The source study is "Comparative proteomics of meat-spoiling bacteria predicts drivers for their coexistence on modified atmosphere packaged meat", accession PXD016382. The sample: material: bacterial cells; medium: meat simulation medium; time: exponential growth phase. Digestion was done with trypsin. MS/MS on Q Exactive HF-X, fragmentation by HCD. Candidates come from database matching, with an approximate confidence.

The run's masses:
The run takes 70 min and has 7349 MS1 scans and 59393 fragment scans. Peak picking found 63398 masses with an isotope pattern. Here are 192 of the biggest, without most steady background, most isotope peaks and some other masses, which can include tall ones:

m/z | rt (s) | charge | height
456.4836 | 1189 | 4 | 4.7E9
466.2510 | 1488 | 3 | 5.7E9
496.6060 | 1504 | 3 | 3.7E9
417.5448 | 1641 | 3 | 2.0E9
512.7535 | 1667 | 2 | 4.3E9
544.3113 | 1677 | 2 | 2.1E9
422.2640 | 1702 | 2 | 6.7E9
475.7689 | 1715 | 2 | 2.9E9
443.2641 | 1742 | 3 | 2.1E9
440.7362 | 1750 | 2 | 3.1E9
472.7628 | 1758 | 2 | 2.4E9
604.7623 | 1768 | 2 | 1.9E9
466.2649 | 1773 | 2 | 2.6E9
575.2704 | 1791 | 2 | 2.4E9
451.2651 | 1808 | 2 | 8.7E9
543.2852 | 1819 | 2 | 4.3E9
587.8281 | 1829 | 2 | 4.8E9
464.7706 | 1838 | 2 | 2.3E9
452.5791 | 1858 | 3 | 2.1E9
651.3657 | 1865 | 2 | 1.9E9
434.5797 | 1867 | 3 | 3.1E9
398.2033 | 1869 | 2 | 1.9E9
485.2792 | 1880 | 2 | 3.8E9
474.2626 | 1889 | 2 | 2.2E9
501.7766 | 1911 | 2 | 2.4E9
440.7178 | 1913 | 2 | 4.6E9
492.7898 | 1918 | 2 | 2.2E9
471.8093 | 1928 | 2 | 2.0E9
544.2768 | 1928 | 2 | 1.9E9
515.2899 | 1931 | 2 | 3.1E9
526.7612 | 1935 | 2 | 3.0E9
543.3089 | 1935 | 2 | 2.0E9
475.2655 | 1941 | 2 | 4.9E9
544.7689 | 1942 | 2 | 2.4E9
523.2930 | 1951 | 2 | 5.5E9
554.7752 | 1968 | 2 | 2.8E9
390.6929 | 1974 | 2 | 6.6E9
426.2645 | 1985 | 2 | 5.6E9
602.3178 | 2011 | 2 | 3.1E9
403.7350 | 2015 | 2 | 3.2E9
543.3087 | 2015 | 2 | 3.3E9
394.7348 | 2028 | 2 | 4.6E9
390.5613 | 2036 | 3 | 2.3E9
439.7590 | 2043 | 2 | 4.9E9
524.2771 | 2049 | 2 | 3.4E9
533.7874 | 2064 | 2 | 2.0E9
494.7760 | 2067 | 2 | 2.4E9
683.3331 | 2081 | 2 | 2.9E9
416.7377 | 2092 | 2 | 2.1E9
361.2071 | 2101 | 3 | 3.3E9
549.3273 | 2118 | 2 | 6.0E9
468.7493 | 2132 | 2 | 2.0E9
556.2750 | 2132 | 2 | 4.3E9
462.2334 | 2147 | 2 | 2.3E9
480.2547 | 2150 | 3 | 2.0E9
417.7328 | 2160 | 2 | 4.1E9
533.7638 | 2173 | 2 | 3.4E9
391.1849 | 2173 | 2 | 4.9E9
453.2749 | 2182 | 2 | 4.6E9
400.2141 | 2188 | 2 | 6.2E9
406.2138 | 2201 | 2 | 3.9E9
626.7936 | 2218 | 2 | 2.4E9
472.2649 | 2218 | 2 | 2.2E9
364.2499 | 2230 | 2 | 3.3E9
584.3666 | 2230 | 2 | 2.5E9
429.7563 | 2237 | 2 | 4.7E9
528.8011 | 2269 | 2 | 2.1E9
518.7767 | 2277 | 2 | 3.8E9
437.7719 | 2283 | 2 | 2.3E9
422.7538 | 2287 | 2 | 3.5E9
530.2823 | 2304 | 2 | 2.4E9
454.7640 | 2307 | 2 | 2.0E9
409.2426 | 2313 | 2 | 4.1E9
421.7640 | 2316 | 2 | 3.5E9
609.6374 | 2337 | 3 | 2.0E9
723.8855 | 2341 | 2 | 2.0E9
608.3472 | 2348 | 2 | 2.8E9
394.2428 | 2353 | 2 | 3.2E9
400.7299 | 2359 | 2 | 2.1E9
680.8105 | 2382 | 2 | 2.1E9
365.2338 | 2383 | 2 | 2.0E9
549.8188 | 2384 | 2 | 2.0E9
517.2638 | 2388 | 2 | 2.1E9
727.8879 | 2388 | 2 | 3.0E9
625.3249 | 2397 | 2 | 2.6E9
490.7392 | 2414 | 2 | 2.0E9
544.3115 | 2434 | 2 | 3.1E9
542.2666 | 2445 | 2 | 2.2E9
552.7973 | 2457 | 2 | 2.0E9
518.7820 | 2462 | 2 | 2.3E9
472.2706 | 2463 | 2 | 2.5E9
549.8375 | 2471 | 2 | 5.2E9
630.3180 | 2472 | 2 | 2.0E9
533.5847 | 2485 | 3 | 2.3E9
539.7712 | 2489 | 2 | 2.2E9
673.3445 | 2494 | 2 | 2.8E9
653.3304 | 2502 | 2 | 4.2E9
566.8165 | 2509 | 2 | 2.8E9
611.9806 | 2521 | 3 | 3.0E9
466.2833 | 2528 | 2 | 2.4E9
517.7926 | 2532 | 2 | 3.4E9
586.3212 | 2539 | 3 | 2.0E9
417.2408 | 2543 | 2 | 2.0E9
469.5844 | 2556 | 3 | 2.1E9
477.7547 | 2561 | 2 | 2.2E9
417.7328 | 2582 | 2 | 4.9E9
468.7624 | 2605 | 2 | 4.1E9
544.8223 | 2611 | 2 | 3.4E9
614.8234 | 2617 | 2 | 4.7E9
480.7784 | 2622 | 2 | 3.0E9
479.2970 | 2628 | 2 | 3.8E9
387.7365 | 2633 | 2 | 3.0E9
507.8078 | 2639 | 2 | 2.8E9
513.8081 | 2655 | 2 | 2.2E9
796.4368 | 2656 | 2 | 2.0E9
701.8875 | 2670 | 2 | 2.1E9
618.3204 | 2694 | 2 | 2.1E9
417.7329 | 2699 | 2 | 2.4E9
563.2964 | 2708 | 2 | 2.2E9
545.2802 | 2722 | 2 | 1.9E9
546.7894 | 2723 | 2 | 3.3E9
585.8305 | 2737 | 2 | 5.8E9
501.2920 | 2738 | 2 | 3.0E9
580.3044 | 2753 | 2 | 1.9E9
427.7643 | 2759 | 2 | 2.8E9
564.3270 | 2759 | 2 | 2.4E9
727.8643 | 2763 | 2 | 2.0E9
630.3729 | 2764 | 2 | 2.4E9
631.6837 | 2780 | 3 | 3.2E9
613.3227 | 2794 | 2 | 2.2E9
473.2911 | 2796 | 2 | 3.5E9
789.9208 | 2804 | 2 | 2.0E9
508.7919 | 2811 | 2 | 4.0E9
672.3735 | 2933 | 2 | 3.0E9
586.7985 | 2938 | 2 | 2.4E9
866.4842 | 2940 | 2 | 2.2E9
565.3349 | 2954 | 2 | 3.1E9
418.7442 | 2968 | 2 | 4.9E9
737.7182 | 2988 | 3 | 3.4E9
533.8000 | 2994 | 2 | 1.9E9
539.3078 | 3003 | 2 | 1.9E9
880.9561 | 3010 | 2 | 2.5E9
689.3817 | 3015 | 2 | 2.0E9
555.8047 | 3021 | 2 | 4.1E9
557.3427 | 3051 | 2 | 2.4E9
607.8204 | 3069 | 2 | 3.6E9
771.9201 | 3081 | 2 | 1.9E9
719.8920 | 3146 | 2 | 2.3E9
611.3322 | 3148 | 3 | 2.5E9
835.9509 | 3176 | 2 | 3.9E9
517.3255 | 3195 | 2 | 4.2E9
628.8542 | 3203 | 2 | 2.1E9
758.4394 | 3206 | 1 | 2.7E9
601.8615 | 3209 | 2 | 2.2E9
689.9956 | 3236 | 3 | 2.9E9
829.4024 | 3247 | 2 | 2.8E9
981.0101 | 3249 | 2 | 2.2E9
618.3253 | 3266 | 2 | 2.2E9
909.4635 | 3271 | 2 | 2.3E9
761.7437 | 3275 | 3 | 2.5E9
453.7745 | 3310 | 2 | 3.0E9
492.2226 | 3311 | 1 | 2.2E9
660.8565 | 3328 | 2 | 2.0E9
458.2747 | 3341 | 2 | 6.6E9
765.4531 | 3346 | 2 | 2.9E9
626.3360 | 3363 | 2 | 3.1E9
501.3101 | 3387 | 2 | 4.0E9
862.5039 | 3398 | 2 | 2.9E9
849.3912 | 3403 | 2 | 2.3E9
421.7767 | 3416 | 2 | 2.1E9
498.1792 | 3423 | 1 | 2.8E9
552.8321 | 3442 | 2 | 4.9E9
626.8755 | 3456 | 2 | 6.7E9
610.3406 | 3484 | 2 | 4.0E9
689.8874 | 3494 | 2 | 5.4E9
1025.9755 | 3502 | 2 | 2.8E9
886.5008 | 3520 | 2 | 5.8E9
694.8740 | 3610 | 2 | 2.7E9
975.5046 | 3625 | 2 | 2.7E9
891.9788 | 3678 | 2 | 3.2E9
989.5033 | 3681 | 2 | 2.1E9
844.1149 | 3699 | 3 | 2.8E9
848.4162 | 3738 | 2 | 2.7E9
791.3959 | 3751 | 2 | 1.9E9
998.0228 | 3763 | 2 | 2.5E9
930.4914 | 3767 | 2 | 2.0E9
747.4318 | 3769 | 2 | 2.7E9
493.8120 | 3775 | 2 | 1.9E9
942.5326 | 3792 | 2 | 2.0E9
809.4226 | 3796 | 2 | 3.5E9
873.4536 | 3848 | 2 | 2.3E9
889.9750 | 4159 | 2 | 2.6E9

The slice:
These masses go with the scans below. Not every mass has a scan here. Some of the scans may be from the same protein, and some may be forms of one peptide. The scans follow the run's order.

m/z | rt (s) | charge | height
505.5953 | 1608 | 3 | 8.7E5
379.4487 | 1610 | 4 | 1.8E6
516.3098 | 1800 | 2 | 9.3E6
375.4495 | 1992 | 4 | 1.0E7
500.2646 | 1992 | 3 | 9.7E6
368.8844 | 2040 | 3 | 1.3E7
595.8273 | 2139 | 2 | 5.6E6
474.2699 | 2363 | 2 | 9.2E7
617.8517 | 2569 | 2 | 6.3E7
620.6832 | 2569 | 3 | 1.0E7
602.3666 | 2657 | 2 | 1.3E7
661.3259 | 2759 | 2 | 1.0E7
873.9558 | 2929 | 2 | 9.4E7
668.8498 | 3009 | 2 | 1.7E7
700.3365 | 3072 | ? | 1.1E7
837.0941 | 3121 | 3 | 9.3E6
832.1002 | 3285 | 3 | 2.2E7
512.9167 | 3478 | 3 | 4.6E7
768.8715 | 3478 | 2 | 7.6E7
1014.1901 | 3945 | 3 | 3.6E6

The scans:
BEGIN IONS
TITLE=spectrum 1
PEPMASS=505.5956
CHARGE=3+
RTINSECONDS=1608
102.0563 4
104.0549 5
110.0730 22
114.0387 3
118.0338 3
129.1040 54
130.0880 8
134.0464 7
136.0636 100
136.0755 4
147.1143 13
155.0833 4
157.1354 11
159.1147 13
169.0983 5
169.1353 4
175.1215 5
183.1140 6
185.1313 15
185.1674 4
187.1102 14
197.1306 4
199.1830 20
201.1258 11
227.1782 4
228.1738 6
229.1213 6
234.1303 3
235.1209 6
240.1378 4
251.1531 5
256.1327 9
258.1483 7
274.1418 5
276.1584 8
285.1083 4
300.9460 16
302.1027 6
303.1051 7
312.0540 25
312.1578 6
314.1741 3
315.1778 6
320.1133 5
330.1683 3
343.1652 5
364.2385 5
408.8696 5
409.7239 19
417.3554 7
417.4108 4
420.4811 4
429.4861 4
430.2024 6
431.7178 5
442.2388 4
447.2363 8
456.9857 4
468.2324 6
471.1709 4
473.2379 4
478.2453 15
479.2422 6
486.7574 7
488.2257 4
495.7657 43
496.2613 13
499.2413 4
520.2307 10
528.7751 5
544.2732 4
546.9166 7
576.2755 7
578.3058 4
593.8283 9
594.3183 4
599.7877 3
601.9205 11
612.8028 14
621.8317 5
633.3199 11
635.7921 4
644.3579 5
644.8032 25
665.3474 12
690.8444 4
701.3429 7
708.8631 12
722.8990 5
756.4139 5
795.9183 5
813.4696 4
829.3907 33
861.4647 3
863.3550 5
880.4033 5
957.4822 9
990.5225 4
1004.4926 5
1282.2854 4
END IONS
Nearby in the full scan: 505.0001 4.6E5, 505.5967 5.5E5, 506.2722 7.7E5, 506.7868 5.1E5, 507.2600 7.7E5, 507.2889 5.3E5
Marked peaks: 102.0563 imm(E), 104.0549 imm(M), 110.0730 imm(H), 129.1040 y1-H2O, 130.0880 y1-NH3, 147.1143 y1, 199.1830 a2, 227.1782 b2, 258.1483 y2-H2O, 276.1584 y2, 364.2385 b3, 409.7239 y7²⁺, 430.2024 y11³⁺, 520.2307 y4, 544.2732 y10-CH4SO²⁺, 576.2755 y10²⁺, 612.8028 y11-CH4SO²⁺, 633.3199 y5, 635.7921 y11-H2O²⁺, 644.8032 y11²⁺, 701.3429 y12²⁺, 1004.4926 y9
Suggested sequence: ILHM(+15.99)ADGKIDEEK
Match probability: 0.99
Other contenders: nothing close
From: ATP-binding cassette domain-containing protein (C122C_0971, A0A9Q3SYP0)

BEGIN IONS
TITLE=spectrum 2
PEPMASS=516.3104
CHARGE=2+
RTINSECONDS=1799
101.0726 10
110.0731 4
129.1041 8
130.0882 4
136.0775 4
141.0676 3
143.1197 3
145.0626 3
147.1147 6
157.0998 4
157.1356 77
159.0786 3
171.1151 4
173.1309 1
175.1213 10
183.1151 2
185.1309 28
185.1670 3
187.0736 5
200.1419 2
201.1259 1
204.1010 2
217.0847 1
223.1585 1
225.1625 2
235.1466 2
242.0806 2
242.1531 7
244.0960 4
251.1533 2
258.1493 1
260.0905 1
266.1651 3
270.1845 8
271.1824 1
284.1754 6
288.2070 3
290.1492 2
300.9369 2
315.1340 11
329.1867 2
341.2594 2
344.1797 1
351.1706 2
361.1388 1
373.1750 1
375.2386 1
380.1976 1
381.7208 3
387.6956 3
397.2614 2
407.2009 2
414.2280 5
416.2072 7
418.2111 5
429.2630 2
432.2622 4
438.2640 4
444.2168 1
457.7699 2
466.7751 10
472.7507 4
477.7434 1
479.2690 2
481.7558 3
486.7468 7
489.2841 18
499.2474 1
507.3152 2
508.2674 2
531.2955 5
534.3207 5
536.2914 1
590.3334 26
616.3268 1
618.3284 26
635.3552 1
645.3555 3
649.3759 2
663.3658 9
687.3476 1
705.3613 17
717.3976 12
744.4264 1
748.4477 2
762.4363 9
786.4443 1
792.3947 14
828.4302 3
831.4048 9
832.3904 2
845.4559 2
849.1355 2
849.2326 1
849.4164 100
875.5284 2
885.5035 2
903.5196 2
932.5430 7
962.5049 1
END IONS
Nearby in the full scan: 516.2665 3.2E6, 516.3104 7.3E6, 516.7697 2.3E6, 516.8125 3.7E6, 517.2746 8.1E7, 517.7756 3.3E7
Marked peaks: 110.0731 imm(H), 129.1041 a2, 130.0882 y1-NH3, 147.1147 y1, 157.0998 b2, 266.1651 y2-H2O, 270.1845 b3, 284.1754 y2, 381.7208 y6²⁺, 397.2614 y3, 429.2630 y7-H2O²⁺, 438.2640 y7²⁺, 457.7699 y8-H2O²⁺, 466.7751 y8²⁺, 534.3207 y4, 635.3552 b6, 645.3555 y5-H2O, 663.3658 y5, 744.4264 y6-H2O, 748.4477 b7, 762.4363 y6, 875.5284 y7, 885.5035 b8, 932.5430 y8
Suggested sequence: VGLVEHLHK
Match probability: 0.99
Other contenders: nothing close
From: ATP-binding cassette domain-containing protein (C122C_0971, A0A9Q3SYP0)

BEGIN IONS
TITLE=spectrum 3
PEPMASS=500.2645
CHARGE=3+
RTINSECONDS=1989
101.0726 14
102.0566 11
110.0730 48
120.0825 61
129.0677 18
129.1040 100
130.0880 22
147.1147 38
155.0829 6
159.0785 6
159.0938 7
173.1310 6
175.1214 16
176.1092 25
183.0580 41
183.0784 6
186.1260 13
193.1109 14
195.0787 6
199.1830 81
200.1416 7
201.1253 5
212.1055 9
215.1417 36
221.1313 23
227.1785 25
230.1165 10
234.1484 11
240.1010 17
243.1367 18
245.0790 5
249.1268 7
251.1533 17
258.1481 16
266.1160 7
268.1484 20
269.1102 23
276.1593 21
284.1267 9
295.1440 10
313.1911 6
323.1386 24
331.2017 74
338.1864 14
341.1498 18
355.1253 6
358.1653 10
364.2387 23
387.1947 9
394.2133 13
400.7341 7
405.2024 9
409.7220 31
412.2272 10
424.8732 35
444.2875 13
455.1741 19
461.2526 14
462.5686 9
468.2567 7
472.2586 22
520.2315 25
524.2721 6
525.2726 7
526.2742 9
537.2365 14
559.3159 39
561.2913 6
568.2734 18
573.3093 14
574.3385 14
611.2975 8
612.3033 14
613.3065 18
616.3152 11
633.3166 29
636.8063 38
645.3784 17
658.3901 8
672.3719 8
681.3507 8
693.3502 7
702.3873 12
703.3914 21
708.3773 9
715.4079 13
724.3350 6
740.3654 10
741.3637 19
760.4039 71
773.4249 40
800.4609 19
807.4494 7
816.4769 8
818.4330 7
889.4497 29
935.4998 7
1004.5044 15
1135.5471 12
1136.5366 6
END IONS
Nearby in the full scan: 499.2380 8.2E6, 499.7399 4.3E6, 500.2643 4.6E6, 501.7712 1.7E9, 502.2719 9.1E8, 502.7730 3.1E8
Against scan 1, the neutral mass is about 15.99 Da lighter. The peaks in common include that scan's b2, b3, y1, y2, y4, y5, y7²⁺ and y9. Shifted by that mass, divided by the ion's charge: that scan's y10²⁺ to 568.2734, y11²⁺ to 636.8063, y11³⁺ to 424.8732, y12²⁺ to 693.3502.
Marked peaks: 102.0566 imm(E), 110.0730 imm(H), 129.1040 y1-H2O, 130.0880 y1-NH3, 147.1147 y1, 199.1830 a2, 227.1785 b2, 258.1481 y2-H2O, 276.1593 y2, 358.1653 int(IDE), 364.2387 b3, 387.1947 y3-H2O, 405.2024 y3, 409.7220 y7²⁺, 424.8732 y11³⁺, 455.1741 int(HMAD), 462.5686 y12³⁺, 520.2315 y4, 568.2734 y10²⁺, 633.3166 y5, 636.8063 y11²⁺, 681.3507 b6, 693.3502 y12²⁺, 818.4330 y7, 1004.5044 y9, 1135.5471 y10
Suggested sequence: ILHMADGKIDEEK
Match probability: 0.99
Other contenders: nothing close
From: ATP-binding cassette domain-containing protein (C122C_0971, A0A9Q3SYP0)

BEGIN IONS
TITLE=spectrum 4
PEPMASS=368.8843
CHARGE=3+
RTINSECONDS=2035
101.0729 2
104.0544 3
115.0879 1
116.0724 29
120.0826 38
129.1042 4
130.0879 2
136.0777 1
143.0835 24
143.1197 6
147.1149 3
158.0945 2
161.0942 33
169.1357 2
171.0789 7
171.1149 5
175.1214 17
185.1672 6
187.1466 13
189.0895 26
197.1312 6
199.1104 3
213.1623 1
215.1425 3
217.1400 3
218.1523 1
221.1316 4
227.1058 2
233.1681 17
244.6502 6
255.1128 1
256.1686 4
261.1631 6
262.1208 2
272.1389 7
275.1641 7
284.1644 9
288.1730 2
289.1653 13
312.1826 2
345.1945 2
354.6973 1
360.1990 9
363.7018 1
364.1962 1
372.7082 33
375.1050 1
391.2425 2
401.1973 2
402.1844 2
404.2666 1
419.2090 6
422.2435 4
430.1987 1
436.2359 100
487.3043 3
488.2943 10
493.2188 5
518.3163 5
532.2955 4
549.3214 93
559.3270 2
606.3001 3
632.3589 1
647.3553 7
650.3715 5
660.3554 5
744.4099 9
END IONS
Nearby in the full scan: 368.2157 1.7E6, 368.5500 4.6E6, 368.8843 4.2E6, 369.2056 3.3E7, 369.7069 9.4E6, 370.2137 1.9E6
Marked peaks: 120.0826 imm(F), 158.0945 y1-NH3, 175.1214 y1, 233.1681 a2, 261.1631 b2, 363.7018 y6-H2O²⁺, 364.1962 y6-NH3²⁺, 372.7082 y6²⁺, 404.2666 y3, 422.2435 y7²⁺, 518.3163 y4, 647.3553 y5, 744.4099 y6
Suggested sequence: FLVPENTKR at M+1
Match probability: 0.99
Other contenders: nothing close
From: ATP-binding cassette domain-containing protein (C122C_0971, A0A9Q3SYP0)

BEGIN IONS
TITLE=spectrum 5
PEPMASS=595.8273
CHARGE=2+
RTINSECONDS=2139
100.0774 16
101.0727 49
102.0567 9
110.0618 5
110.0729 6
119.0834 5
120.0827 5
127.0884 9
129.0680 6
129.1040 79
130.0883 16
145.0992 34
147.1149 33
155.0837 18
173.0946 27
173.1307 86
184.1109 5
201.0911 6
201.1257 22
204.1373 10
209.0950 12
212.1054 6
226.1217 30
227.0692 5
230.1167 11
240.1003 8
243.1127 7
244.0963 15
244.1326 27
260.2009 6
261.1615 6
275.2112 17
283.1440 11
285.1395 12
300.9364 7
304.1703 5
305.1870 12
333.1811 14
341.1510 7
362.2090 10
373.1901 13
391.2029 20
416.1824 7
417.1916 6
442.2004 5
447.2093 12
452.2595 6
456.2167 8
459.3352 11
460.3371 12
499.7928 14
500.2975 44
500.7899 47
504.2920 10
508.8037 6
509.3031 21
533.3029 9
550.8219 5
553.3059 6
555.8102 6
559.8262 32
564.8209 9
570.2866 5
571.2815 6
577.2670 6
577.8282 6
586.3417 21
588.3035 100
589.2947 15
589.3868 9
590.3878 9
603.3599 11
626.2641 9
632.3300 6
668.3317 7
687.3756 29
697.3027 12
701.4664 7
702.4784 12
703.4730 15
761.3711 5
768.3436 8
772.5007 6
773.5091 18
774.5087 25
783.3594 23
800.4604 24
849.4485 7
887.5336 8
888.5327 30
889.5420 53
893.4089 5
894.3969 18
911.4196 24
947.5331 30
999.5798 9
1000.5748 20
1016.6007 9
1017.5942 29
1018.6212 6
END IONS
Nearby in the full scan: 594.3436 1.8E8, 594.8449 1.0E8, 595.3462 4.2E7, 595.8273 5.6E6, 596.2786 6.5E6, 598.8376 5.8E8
Marked peaks: 102.0567 imm(E), 120.0827 imm(F), 129.1040 y1-H2O, 130.0883 y1-NH3, 147.1149 y1, 226.1217 b2-H2O, 244.1326 b2, 341.1510 int(PEN), 362.2090 y3, 373.1901 b3-H2O, 391.2029 b3, 442.2004 int(PENT), 504.2920 b4, 571.2815 y5-NH3, 588.3035 y5, 603.3599 b5, 687.3756 y6, 800.4604 y7, 947.5331 y8
Suggested sequence: DKFLVPENTK
Match probability: 0.90
Other contenders: nothing close
From: ATP-binding cassette domain-containing protein (C122C_0971, A0A9Q3SYP0)
Likely interfering peptide: ATQDALEALKK (2+, m/z 594.34): 173.0946 b2, 275.2112 y2, 416.1824 b4, 459.3352 y4, 701.4664 y6, 772.5007 y7, 887.5336 y8

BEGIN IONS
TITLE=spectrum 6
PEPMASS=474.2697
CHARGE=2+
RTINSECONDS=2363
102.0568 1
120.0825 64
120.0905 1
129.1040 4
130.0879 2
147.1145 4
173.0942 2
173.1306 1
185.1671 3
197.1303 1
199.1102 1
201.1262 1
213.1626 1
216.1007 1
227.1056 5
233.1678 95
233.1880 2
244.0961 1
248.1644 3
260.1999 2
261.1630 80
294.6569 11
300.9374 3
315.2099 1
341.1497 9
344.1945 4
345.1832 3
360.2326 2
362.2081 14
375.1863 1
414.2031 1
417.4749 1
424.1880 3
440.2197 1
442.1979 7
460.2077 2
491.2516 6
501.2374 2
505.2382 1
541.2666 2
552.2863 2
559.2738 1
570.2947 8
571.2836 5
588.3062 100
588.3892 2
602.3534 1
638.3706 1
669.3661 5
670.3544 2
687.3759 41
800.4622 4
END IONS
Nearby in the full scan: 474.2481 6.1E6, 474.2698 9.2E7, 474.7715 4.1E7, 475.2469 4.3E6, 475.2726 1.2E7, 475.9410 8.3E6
Compared with scan 5, the neutral mass is about 243.12 Da lighter. Shared peaks include scan 5's y1, y3, y5, y6 and y7.
Marked peaks: 102.0568 imm(E), 120.0825 imm(F), 129.1040 y1-H2O, 130.0879 y1-NH3, 147.1145 y1, 185.1671 int(LV-CO), 197.1303 int(VP), 199.1102 int(PE-CO), 213.1626 int(LV), 216.1007 int(NT), 227.1056 int(PE), 233.1678 a2, 244.0961 int(EN), 248.1644 y2, 261.1630 b2, 294.6569 y5²⁺, 341.1497 int(PEN), 344.1945 y3-H2O, 345.1832 y3-NH3, 360.2326 b3, 362.2081 y3, 440.2197 int(VPEN), 442.1979 int(PENT), 491.2516 y4, 570.2947 y5-H2O, 571.2836 y5-NH3, 588.3062 y5, 669.3661 y6-H2O, 670.3544 y6-NH3, 687.3759 y6, 800.4622 y7
Suggested sequence: FLVPENTK
Match probability: 0.99
Other contenders: nothing close
From: ATP-binding cassette domain-containing protein (C122C_0971, A0A9Q3SYP0)

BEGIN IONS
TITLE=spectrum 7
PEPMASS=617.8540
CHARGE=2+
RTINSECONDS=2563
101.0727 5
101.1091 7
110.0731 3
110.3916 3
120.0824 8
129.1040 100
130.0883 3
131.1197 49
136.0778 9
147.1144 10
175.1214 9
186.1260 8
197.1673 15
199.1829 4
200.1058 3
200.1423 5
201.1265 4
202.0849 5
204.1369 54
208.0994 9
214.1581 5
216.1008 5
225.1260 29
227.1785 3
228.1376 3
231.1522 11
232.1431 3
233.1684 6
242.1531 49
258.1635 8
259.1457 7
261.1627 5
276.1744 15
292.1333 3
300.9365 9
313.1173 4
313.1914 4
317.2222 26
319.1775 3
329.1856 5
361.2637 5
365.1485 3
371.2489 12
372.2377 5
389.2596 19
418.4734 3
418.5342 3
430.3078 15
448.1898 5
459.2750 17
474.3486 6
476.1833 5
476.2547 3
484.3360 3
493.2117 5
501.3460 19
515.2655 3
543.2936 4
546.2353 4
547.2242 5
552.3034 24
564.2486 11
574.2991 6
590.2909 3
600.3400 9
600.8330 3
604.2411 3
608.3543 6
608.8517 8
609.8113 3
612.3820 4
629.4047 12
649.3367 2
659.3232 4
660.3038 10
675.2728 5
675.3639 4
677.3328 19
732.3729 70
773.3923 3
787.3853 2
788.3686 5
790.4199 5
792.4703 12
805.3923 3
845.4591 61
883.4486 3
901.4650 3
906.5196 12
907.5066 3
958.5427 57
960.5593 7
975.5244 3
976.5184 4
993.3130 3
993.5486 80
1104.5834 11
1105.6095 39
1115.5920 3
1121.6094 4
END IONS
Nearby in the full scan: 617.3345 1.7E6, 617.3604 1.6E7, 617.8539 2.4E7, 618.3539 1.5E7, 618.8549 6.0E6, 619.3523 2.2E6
Marked peaks: 101.0727 imm(Q), 101.1091 imm(K), 129.1040 y1-H2O, 130.0883 y1-NH3, 136.0778 imm(Y), 147.1144 y1, 186.1260 y2-H2O, 204.1369 y2, 214.1581 a2, 225.1260 b2-NH3, 242.1531 b2, 313.1914 int(QAL), 317.2222 y3, 329.1856 b3, 365.1485 int(SNY), 430.3078 y4, 476.2547 int(YQAL), 493.2117 int(QSNY), 501.3460 y5, 552.3034 y10-H2O²⁺, 608.8517 parent-H2O²⁺, 612.3820 y6-NH3, 629.4047 y6, 787.3853 b7-H2O, 788.3686 b7-NH3, 792.4703 y7, 805.3923 b7, 906.5196 y8, 976.5184 y9-NH3, 993.5486 y9, 1104.5834 y10-NH3, 1121.6094 y10
Suggested sequence: IQSNYQALIGK
Match probability: 0.99
Other contenders: nothing close
From: ATP-binding cassette domain-containing protein (C122C_0971, A0A9Q3SYP0)
Likely interfering peptide: KFILGTDNIGR (2+, m/z 617.36): 175.1214 y1, 232.1431 y2, 276.1744 b2, 389.2596 b3, 459.2750 y4, 574.2991 y5, 732.3729 y7, 845.4591 y8, 958.5427 y9, 1105.6095 y10

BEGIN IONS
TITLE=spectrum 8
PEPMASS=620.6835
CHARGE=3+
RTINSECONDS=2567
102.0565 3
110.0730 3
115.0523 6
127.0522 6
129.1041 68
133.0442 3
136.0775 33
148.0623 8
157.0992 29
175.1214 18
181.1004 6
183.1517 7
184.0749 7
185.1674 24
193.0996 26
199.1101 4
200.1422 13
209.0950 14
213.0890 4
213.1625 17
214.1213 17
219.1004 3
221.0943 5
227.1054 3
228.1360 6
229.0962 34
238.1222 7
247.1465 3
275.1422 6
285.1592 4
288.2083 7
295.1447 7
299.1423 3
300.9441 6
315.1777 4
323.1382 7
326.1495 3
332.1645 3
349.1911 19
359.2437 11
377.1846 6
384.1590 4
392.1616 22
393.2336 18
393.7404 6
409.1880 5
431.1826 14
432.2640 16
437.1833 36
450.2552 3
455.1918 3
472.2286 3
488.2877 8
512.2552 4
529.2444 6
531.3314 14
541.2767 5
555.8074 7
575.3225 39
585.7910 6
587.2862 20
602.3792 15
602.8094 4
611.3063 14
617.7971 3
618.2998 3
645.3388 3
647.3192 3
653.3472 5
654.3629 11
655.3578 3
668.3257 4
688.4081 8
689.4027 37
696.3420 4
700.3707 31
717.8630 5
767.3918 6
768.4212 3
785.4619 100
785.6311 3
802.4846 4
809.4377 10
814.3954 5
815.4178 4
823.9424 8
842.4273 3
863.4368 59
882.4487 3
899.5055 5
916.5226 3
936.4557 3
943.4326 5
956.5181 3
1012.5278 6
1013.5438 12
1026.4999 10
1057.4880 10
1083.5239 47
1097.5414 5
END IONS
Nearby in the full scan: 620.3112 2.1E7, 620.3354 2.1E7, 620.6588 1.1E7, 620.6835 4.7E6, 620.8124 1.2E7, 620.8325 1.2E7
Marked peaks: 102.0565 imm(E), 110.0730 imm(H), 136.0775 imm(Y), 175.1214 y1, 185.1674 a2, 213.1625 b2, 315.1777 y3-H2O, 617.7971 y11²⁺, 618.2998 y11²⁺ M+1, 668.3257 y12²⁺, 696.3420 y6, 717.8630 y13²⁺, 767.3918 y14²⁺, 815.4178 y15-NH3²⁺, 823.9424 y15²⁺, 882.4487 y8, 1097.5414 y10
Suggested sequence: LVIVVTHSQSVAEYGTR at M+1
Match probability: 0.75
Other contenders: nothing close
From: ATP-binding cassette domain-containing protein (C122C_0971, A0A9Q3SYP0), if the peptide is right

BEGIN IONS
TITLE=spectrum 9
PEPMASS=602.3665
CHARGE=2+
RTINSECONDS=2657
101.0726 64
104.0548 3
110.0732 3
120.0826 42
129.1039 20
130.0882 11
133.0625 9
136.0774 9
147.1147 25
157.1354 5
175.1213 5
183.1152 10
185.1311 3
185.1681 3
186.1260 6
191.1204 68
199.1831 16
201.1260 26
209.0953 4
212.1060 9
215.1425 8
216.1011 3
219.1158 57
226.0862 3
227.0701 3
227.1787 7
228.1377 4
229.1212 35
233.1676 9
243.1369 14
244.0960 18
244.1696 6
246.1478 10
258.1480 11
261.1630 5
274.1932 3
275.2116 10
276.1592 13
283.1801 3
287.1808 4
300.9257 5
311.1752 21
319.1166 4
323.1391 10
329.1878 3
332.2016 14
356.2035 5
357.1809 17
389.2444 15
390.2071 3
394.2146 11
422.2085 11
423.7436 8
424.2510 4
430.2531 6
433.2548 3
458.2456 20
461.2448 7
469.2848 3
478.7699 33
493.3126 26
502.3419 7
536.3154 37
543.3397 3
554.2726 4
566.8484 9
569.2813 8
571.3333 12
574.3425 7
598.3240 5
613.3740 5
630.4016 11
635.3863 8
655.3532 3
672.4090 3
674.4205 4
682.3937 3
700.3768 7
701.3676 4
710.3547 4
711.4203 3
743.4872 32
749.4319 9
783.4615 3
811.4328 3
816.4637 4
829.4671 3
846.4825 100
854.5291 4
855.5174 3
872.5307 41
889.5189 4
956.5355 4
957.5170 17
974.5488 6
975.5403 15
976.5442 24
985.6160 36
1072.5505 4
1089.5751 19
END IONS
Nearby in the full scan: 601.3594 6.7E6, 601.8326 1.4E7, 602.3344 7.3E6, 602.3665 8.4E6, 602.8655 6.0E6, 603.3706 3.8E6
Marked peaks: 101.0726 imm(Q), 120.0826 imm(F), 129.1039 y1-H2O, 130.0882 y1-NH3, 147.1147 y1, 191.1204 a2, 219.1158 b2, 275.2116 y2, 332.2016 b3, 390.2071 int(FLE), 461.2448 b4, 469.2848 int(LQNI), 493.3126 y8²⁺, 502.3419 y4, 566.8484 y9²⁺, 613.3740 y5-NH3, 630.4016 y5, 743.4872 y6, 854.5291 y7-H2O, 872.5307 y7, 985.6160 y8
Suggested sequence: AFLELQNIKK
Match probability: 0.99
Other contenders: nothing close
From: ATP-binding cassette domain-containing protein (C122C_0971, A0A9Q3SYP0)
Likely interfering peptide: IDQPNVFIEK (2+, m/z 601.84): 229.1212 b2, 276.1592 y2, 357.1809 b3, 389.2444 y3, 536.3154 y4, 635.3863 y5, 749.4319 y6, 846.4825 y7, 974.5488 y8, 1089.5751 y9

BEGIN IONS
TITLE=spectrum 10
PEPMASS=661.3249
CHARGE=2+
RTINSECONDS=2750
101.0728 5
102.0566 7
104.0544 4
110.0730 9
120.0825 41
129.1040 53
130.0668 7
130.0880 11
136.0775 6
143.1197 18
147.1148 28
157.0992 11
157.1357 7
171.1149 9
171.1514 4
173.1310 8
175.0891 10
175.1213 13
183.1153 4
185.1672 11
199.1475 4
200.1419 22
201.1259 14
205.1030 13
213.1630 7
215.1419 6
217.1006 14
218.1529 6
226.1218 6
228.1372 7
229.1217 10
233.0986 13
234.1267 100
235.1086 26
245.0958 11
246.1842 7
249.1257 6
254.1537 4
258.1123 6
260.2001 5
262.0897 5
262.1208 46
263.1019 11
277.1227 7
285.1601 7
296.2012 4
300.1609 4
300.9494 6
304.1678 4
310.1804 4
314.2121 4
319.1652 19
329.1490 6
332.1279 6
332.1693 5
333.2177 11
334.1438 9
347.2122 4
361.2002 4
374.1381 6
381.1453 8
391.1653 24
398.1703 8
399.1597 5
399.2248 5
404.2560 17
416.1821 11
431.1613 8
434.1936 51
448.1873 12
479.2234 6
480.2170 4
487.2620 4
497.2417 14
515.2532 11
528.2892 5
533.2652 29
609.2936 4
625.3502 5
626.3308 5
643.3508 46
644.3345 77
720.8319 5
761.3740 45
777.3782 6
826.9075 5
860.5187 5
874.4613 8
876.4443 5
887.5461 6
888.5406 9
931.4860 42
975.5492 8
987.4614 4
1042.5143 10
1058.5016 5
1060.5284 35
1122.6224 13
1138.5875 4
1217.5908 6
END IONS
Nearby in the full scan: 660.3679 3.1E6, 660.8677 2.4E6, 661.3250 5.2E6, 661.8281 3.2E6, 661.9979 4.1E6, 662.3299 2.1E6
Marked peaks: 102.0566 imm(E), 120.0825 imm(F), 129.1040 y1-H2O, 130.0880 y1-NH3, 143.1197 int(GI-CO), 147.1148 y1, 171.1149 int(GI), 185.1672 int(IV-CO), 201.1259 int(VE-CO), 213.1630 int(IV), 229.1217 int(VE), 234.1267 a2, 245.0958 b2-NH3, 249.1257 int(FE-CO), 262.1208 b2, 277.1227 int(FE), 300.1609 int(EGI), 319.1652 y3, 334.1438 int(FEG), 374.1381 b3-NH3, 391.1653 b3, 416.1821 y4-H2O, 431.1613 b4-NH3, 434.1936 y4, 448.1873 b4, 515.2532 y5-H2O, 533.2652 y5, 761.3740 y7, 874.4613 y8, 931.4860 y9, 1042.5143 y10-H2O, 1060.5284 y10
Suggested sequence: NFEGIVEVN(+0.98)GDK
Match probability: 0.99
Other contenders: nothing close
From: ATP-binding cassette domain-containing protein (C122C_0971, A0A9Q3SYP0)

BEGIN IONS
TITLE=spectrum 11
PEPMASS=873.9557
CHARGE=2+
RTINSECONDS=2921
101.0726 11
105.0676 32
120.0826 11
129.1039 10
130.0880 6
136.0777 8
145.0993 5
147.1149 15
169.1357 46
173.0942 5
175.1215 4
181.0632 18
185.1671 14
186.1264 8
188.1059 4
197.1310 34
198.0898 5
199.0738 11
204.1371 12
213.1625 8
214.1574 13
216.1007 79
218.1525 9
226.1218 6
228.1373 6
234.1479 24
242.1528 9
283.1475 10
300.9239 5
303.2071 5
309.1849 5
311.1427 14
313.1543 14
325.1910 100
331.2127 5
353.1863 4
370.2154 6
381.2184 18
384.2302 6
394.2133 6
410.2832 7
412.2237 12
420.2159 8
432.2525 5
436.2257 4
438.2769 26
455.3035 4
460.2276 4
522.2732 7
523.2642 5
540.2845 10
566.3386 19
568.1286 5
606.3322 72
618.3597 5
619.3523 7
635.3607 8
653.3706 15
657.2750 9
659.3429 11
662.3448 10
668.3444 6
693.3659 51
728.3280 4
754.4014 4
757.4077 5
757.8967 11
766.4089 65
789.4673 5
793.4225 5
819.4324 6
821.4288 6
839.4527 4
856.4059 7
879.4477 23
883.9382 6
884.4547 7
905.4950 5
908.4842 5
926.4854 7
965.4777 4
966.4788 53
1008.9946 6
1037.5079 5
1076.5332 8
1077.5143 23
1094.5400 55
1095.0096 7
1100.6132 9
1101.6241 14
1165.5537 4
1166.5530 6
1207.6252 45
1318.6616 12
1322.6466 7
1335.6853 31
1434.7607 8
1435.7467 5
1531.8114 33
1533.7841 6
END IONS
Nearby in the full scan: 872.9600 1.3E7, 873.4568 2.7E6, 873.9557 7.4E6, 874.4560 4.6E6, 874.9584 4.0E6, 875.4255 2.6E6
Marked peaks: 101.0726 imm(Q), 120.0826 imm(F), 129.1039 y1-H2O, 130.0880 y1-NH3, 147.1149 y1, 169.1357 int(PV-CO), 188.1059 a2, 197.1310 int(PV), 198.0898 b2-H2O, 199.0738 b2-NH3, 214.1574 int(QI-CO), 216.1007 b2, 226.1218 int(QP), 228.1373 int(VQ), 234.1479 y2, 242.1528 int(QI), 313.1543 b3, 325.1910 int(QPV), 370.2154 int(QIQ), 381.2184 y3, 384.2302 a4, 394.2133 b4-H2O, 412.2237 b4, 438.2769 int(PVQI), 460.2276 int(SPQF), 522.2732 b5-H2O, 540.2845 b5, 566.3386 int(PVQIQ), 606.3322 y5, 635.3607 b6-H2O, 653.3706 b6, 659.3429 y11-H2O²⁺, 668.3444 y11²⁺, 693.3659 y6, 757.4077 y13-H2O²⁺, 757.8967 y13-NH3²⁺, 766.4089 y13²⁺, 821.4288 y14-H2O²⁺, 879.4477 y7, 966.4788 y8, 1076.5332 y9-H2O, 1077.5143 y9-NH3, 1094.5400 y9, 1207.6252 y10, 1318.6616 y11-NH3, 1335.6853 y11, 1434.7607 y12, 1531.8114 y13
Suggested sequence: SQPVQIQSWSPQFSK
Match probability: 0.99
Other contenders: nothing close
From: ATP-binding cassette domain-containing protein (C122C_0971, A0A9Q3SYP0)

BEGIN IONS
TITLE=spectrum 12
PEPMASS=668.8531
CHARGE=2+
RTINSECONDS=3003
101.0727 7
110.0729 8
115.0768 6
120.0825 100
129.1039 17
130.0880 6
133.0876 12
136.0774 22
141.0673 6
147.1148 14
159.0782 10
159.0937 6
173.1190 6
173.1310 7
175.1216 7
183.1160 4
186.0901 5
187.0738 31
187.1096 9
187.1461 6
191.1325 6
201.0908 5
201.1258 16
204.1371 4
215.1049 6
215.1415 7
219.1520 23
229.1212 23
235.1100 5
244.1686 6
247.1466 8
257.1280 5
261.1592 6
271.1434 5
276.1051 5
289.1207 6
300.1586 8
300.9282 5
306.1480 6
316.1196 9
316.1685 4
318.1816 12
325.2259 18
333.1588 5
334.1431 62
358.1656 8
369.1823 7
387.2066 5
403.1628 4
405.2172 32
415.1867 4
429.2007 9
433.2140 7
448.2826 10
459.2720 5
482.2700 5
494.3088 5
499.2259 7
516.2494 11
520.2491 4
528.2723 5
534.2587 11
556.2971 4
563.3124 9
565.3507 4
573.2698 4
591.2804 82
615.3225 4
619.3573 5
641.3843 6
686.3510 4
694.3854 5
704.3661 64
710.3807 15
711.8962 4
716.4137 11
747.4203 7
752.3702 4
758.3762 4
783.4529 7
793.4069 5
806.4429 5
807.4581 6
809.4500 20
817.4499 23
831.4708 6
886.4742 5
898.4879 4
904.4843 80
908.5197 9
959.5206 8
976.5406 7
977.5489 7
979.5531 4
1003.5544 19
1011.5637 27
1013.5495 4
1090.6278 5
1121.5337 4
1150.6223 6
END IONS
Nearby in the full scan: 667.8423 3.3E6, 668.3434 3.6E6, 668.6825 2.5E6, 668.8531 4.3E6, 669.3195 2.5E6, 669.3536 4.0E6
Marked peaks: 120.0825 imm(F), 129.1039 y1-H2O, 130.0880 y1-NH3, 147.1148 y1, 159.0782 a2, 173.1310 int(SI-CO), 183.1160 int(SI-H2O), 187.0738 b2, 187.1096 y2-NH3, 201.1258 int(SI), 204.1371 y2, 219.1520 int(FV-CO), 247.1466 int(FV), 261.1592 y3, 300.1586 int(LGE), 306.1480 a3, 318.1816 y4, 334.1431 b3, 387.2066 y5-H2O, 405.2172 y5, 433.2140 b4, 516.2494 y6-H2O, 520.2491 b5, 534.2587 y6, 573.2698 y7-H2O, 591.2804 y7, 615.3225 b6-H2O, 686.3510 y8-H2O, 704.3661 y8, 817.4499 y9, 886.4742 y10-H2O, 904.4843 y10, 1003.5544 y11, 1150.6223 y12
Suggested sequence: GEFVSILGESGGGK
Match probability: 0.99
Other contenders: nothing close
From: ATP-binding cassette domain-containing protein (C122C_0971, A0A9Q3SYP0)

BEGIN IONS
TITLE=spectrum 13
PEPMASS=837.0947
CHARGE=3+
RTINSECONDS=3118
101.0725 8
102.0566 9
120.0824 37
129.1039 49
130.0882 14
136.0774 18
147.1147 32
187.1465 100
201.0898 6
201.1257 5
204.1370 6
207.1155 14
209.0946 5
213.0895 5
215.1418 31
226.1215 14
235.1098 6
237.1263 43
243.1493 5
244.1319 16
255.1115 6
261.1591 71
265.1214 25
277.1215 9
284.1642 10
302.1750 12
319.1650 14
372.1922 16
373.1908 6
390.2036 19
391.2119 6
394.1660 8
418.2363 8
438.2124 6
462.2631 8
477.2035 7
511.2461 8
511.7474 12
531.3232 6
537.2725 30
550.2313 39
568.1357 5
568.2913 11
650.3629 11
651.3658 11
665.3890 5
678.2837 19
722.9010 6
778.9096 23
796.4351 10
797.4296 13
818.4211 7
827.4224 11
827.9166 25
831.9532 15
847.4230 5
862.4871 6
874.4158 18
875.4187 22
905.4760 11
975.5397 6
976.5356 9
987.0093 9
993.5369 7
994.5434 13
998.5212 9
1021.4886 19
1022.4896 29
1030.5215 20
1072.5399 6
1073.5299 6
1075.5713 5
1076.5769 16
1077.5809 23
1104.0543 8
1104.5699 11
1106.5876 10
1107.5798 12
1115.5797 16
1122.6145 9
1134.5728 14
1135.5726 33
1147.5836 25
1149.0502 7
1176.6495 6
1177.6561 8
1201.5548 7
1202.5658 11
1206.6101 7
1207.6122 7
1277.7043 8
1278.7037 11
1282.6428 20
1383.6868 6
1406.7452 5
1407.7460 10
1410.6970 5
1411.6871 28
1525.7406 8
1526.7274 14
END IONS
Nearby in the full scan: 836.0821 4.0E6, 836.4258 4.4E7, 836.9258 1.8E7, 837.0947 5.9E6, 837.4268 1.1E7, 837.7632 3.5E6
Marked peaks: 120.0824 imm(F), 129.1039 y1-H2O, 130.0882 y1-NH3, 136.0774 imm(Y), 147.1147 y1, 187.1465 a2, 201.1257 y2-NH3, 215.1418 b2, 284.1642 b3-H2O, 302.1750 b3, 665.3890 y13²⁺, 722.9010 y14²⁺, 796.4351 y15²⁺, 831.9532 y16²⁺, 905.4760 y17²⁺, 987.0093 y18²⁺, 998.5212 y19-CH4SO²⁺, 1030.5215 y19²⁺, 1104.0543 y20²⁺, 1115.5797 y21-CH4SO²⁺, 1147.5836 y21²⁺
Suggested sequence: TISFSYM(+15.99)AFDSSNRPVVIATSAK at M+1
Match probability: 0.90
Other contenders: nothing close
From: ATP-binding cassette domain-containing protein (C122C_0971, A0A9Q3SYP0)

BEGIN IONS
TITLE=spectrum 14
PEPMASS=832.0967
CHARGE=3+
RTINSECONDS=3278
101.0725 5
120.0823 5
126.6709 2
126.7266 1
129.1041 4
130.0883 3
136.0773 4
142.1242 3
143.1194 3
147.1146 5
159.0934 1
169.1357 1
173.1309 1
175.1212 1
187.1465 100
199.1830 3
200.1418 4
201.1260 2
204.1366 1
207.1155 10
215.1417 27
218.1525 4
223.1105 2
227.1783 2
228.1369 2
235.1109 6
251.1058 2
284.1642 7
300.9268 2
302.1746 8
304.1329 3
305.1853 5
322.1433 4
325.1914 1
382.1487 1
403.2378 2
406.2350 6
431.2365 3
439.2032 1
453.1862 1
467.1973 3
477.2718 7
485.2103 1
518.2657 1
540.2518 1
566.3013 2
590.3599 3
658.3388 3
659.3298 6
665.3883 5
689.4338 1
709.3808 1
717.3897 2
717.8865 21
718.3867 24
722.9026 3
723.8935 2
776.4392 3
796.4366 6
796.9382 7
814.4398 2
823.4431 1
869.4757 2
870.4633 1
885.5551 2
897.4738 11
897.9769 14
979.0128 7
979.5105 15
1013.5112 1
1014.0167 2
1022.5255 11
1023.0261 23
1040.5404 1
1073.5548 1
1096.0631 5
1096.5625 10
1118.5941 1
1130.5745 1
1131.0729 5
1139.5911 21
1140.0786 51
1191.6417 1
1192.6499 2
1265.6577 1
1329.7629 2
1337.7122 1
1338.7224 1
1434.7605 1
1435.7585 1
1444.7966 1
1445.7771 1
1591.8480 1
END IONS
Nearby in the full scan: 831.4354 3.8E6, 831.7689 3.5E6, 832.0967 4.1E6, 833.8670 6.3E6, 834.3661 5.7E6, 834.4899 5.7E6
Marked peaks: 120.0823 imm(F), 129.1041 y1-H2O, 130.0883 y1-NH3, 136.0773 imm(Y), 147.1146 y1, 187.1465 a2, 200.1418 y2-H2O, 201.1260 y2-NH3, 207.1155 int(SF-CO), 215.1417 b2, 218.1525 y2, 223.1105 int(SY-CO), 235.1109 int(SF), 251.1058 int(SY), 284.1642 b3-H2O, 302.1746 b3, 304.1329 int(SFS-H2O), 305.1853 y3, 322.1433 int(SFS), 382.1487 int(SYM), 406.2350 y4, 431.2365 b4-H2O, 453.1862 int(SYMA), 477.2718 y5, 485.2103 int(SFSY), 518.2657 b5-H2O, 590.3599 y6, 665.3883 y13²⁺, 689.4338 y7, 722.9026 y14²⁺, 796.4366 y15²⁺, 796.9382 y15²⁺ M+1, 823.4431 y16-NH3²⁺, 885.5551 y9, 897.4738 y17²⁺, 897.9769 y17²⁺ M+1, 979.0128 y18²⁺, 979.5105 y18²⁺ M+1, 1013.5112 y19-H2O²⁺, 1014.0167 y19-NH3²⁺, 1022.5255 y19²⁺, 1023.0261 y19²⁺ M+1, 1096.0631 y20²⁺, 1096.5625 y20²⁺ M+1, 1130.5745 y21-H2O²⁺, 1131.0729 y21-NH3²⁺, 1139.5911 y21²⁺, 1329.7629 y13, 1444.7966 y14, 1591.8480 y15
Suggested sequence: TISFSYMAFDSSNRPVVIATSAK at M+2
Match probability: 0.99
Other contenders: nothing close
From: ATP-binding cassette domain-containing protein (C122C_0971, A0A9Q3SYP0)

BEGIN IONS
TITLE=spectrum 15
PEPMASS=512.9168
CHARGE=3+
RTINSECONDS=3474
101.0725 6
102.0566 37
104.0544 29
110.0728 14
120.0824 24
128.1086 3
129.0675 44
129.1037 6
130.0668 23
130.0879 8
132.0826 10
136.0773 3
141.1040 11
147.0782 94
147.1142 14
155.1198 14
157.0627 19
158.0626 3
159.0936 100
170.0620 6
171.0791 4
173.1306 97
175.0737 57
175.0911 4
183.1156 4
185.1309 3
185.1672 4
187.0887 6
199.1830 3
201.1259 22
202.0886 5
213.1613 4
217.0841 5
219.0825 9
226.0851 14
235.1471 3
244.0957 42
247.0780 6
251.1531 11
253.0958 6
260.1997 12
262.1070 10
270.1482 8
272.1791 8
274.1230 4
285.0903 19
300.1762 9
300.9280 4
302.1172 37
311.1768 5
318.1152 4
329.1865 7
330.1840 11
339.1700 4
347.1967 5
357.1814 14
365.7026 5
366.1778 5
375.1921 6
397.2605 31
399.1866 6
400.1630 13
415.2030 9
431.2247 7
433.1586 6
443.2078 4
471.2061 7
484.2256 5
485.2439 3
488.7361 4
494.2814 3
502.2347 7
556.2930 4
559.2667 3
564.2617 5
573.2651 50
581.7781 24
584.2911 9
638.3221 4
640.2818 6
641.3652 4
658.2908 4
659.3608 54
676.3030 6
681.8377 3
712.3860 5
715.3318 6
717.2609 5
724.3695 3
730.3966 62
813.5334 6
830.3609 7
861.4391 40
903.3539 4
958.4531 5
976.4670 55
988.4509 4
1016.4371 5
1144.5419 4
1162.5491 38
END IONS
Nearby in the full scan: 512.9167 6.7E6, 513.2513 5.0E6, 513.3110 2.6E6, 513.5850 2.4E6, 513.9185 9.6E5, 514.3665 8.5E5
Marked peaks: 104.0544 imm(M), 110.0728 imm(H), 120.0824 imm(F), 129.1037 y1-H2O, 130.0879 y1-NH3, 147.0782 a2, 147.1142 y1, 157.0627 b2-H2O, 159.0936 imm(W), 173.1306 int(SI-CO), 175.0737 b2, 183.1156 int(SI-H2O), 201.1259 int(SI), 219.0825 int(DM-CO), 244.0957 b3-H2O, 247.0780 int(DM), 251.1531 int(HL), 253.0958 int(DH), 260.1997 y2, 262.1070 b3, 272.1791 int(IW-CO), 274.1230 int(WD-CO), 300.1762 int(IW), 302.1172 int(WD), 318.1152 int(DMA), 330.1840 y5²⁺, 347.1967 a4, 357.1814 b4-H2O, 365.7026 y6²⁺, 375.1921 b4, 397.2605 y3, 415.2030 int(IWD), 431.2247 y7²⁺, 433.1586 int(WDM), 471.2061 int(AFDH), 488.7361 y8²⁺, 494.2814 y4-H2O, 502.2347 int(SIWD), 573.2651 y9-NH3²⁺, 581.7781 y9²⁺, 638.3221 y10²⁺, 658.2908 b6-H2O, 659.3608 y5, 676.3030 b6, 681.8377 y11²⁺, 712.3860 y6-H2O, 730.3966 y6, 861.4391 y7, 958.4531 y8-H2O, 976.4670 y8, 1144.5419 y9-H2O, 1162.5491 y9
Suggested sequence: SSSIWDMAFDHLK
Match probability: 0.99
Other contenders: nothing close
From: ATP-binding cassette domain-containing protein (C122C_0971, A0A9Q3SYP0)

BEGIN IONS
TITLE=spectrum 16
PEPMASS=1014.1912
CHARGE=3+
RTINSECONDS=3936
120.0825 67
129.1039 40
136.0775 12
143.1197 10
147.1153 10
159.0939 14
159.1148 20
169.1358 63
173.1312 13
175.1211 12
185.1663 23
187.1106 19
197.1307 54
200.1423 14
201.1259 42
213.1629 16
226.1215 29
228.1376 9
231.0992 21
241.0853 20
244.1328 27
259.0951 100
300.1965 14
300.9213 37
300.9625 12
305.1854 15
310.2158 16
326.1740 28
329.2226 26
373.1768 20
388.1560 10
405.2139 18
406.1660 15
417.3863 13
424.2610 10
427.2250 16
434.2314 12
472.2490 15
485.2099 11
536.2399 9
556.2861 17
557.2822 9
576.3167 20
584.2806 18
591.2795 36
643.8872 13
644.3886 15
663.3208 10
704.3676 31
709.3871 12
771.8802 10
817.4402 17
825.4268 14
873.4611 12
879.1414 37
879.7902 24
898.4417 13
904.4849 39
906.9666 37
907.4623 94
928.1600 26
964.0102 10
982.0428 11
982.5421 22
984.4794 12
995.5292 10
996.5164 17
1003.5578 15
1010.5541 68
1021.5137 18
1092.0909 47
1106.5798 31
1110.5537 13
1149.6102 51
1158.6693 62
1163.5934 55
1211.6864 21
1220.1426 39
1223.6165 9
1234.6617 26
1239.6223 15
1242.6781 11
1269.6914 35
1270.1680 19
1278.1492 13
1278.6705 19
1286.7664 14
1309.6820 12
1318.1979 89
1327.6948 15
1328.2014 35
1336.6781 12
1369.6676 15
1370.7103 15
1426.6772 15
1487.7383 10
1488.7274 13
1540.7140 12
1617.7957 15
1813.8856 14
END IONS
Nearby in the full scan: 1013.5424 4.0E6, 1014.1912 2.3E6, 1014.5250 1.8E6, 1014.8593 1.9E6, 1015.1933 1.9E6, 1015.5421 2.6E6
Relative to scan 12, this peptide measures about 1703.86 Da heavier. Shared peaks include scan 12's y1, y5, y7, y8, y9, y10 and y11.
Marked peaks: 120.0825 imm(F), 129.1039 y1-H2O, 147.1153 y1, 187.1106 y2-NH3, 231.0992 a2, 241.0853 b2-H2O, 244.1328 y3-NH3, 259.0951 b2, 300.1965 int(VSI), 310.2158 int(PVL), 388.1560 b3-H2O, 405.2139 y5, 406.1660 b3, 424.2610 int(PVLN), 485.2099 b4-H2O, 584.2806 b5-H2O, 591.2795 y7, 704.3676 y8, 817.4402 y9, 879.1414 y26³⁺, 898.4417 y18-H2O²⁺, 904.4849 y10, 907.4623 y18²⁺, 928.1600 y27³⁺, 964.0102 y19²⁺, 1003.5578 y11, 1021.5137 y20²⁺, 1106.5798 y22²⁺, 1163.5934 y23²⁺, 1220.1426 y24²⁺, 1269.6914 y25²⁺, 1309.6820 y26-NH3²⁺, 1318.1979 y26²⁺, 1336.6781 y14, 1813.8856 y18
Suggested sequence: EEFPVLNGIDLSFDKGEFVSILGESGGGK
Match probability: 0.99
Other contenders: nothing close
From: ATP-binding cassette domain-containing protein (C122C_0971, A0A9Q3SYP0)

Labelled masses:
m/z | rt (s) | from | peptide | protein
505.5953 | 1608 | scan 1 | ILHM(+15.99)ADGKIDEEK | ATP-binding cassette domain-containing protein (A0A9Q3SYP0)
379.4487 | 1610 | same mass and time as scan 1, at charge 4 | ILHM(+15.99)ADGKIDEEK | ATP-binding cassette domain-containing protein (A0A9Q3SYP0)
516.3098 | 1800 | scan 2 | VGLVEHLHK | ATP-binding cassette domain-containing protein (A0A9Q3SYP0)
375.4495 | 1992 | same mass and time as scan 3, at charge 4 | ILHMADGKIDEEK | ATP-binding cassette domain-containing protein (A0A9Q3SYP0)
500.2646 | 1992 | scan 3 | ILHMADGKIDEEK | ATP-binding cassette domain-containing protein (A0A9Q3SYP0)
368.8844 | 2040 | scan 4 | FLVPENTKR at M+1 | ATP-binding cassette domain-containing protein (A0A9Q3SYP0)
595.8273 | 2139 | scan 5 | DKFLVPENTK | ATP-binding cassette domain-containing protein (A0A9Q3SYP0)
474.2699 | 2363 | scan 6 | FLVPENTK | ATP-binding cassette domain-containing protein (A0A9Q3SYP0)
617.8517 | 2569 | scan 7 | IQSNYQALIGK | ATP-binding cassette domain-containing protein (A0A9Q3SYP0)
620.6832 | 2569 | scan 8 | LVIVVTHSQSVAEYGTR at M+1 (uncertain) | ATP-binding cassette domain-containing protein (A0A9Q3SYP0), if the peptide is right
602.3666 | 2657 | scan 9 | AFLELQNIKK | ATP-binding cassette domain-containing protein (A0A9Q3SYP0)
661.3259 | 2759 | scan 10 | NFEGIVEVN(+0.98)GDK | ATP-binding cassette domain-containing protein (A0A9Q3SYP0)
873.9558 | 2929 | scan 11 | SQPVQIQSWSPQFSK | ATP-binding cassette domain-containing protein (A0A9Q3SYP0)
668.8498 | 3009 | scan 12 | GEFVSILGESGGGK | ATP-binding cassette domain-containing protein (A0A9Q3SYP0)
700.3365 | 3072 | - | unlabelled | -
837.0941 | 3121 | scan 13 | TISFSYM(+15.99)AFDSSNRPVVIATSAK at M+1 | ATP-binding cassette domain-containing protein (A0A9Q3SYP0)
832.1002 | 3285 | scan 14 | TISFSYMAFDSSNRPVVIATSAK at M+2 | ATP-binding cassette domain-containing protein (A0A9Q3SYP0)
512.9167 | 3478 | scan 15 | SSSIWDMAFDHLK | ATP-binding cassette domain-containing protein (A0A9Q3SYP0)
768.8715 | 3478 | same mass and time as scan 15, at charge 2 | SSSIWDMAFDHLK | ATP-binding cassette domain-containing protein (A0A9Q3SYP0)
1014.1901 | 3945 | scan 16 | EEFPVLNGIDLSFDKGEFVSILGESGGGK | ATP-binding cassette domain-containing protein (A0A9Q3SYP0)

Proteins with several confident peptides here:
- Scans 1, 2, 3, 4, 5, 6, 7, 9, 10, 11, 12, 13, 14, 15 and 16: 13 peptides of ATP-binding cassette domain-containing protein (C122C_0971, A0A9Q3SYP0). These scans cover residues 2-11, 18-46, 59-70, 131-139, 212-224, 228-238, 246-258, 374-388 and 412-445 of its 660 residues. Scan 8 may belong here too.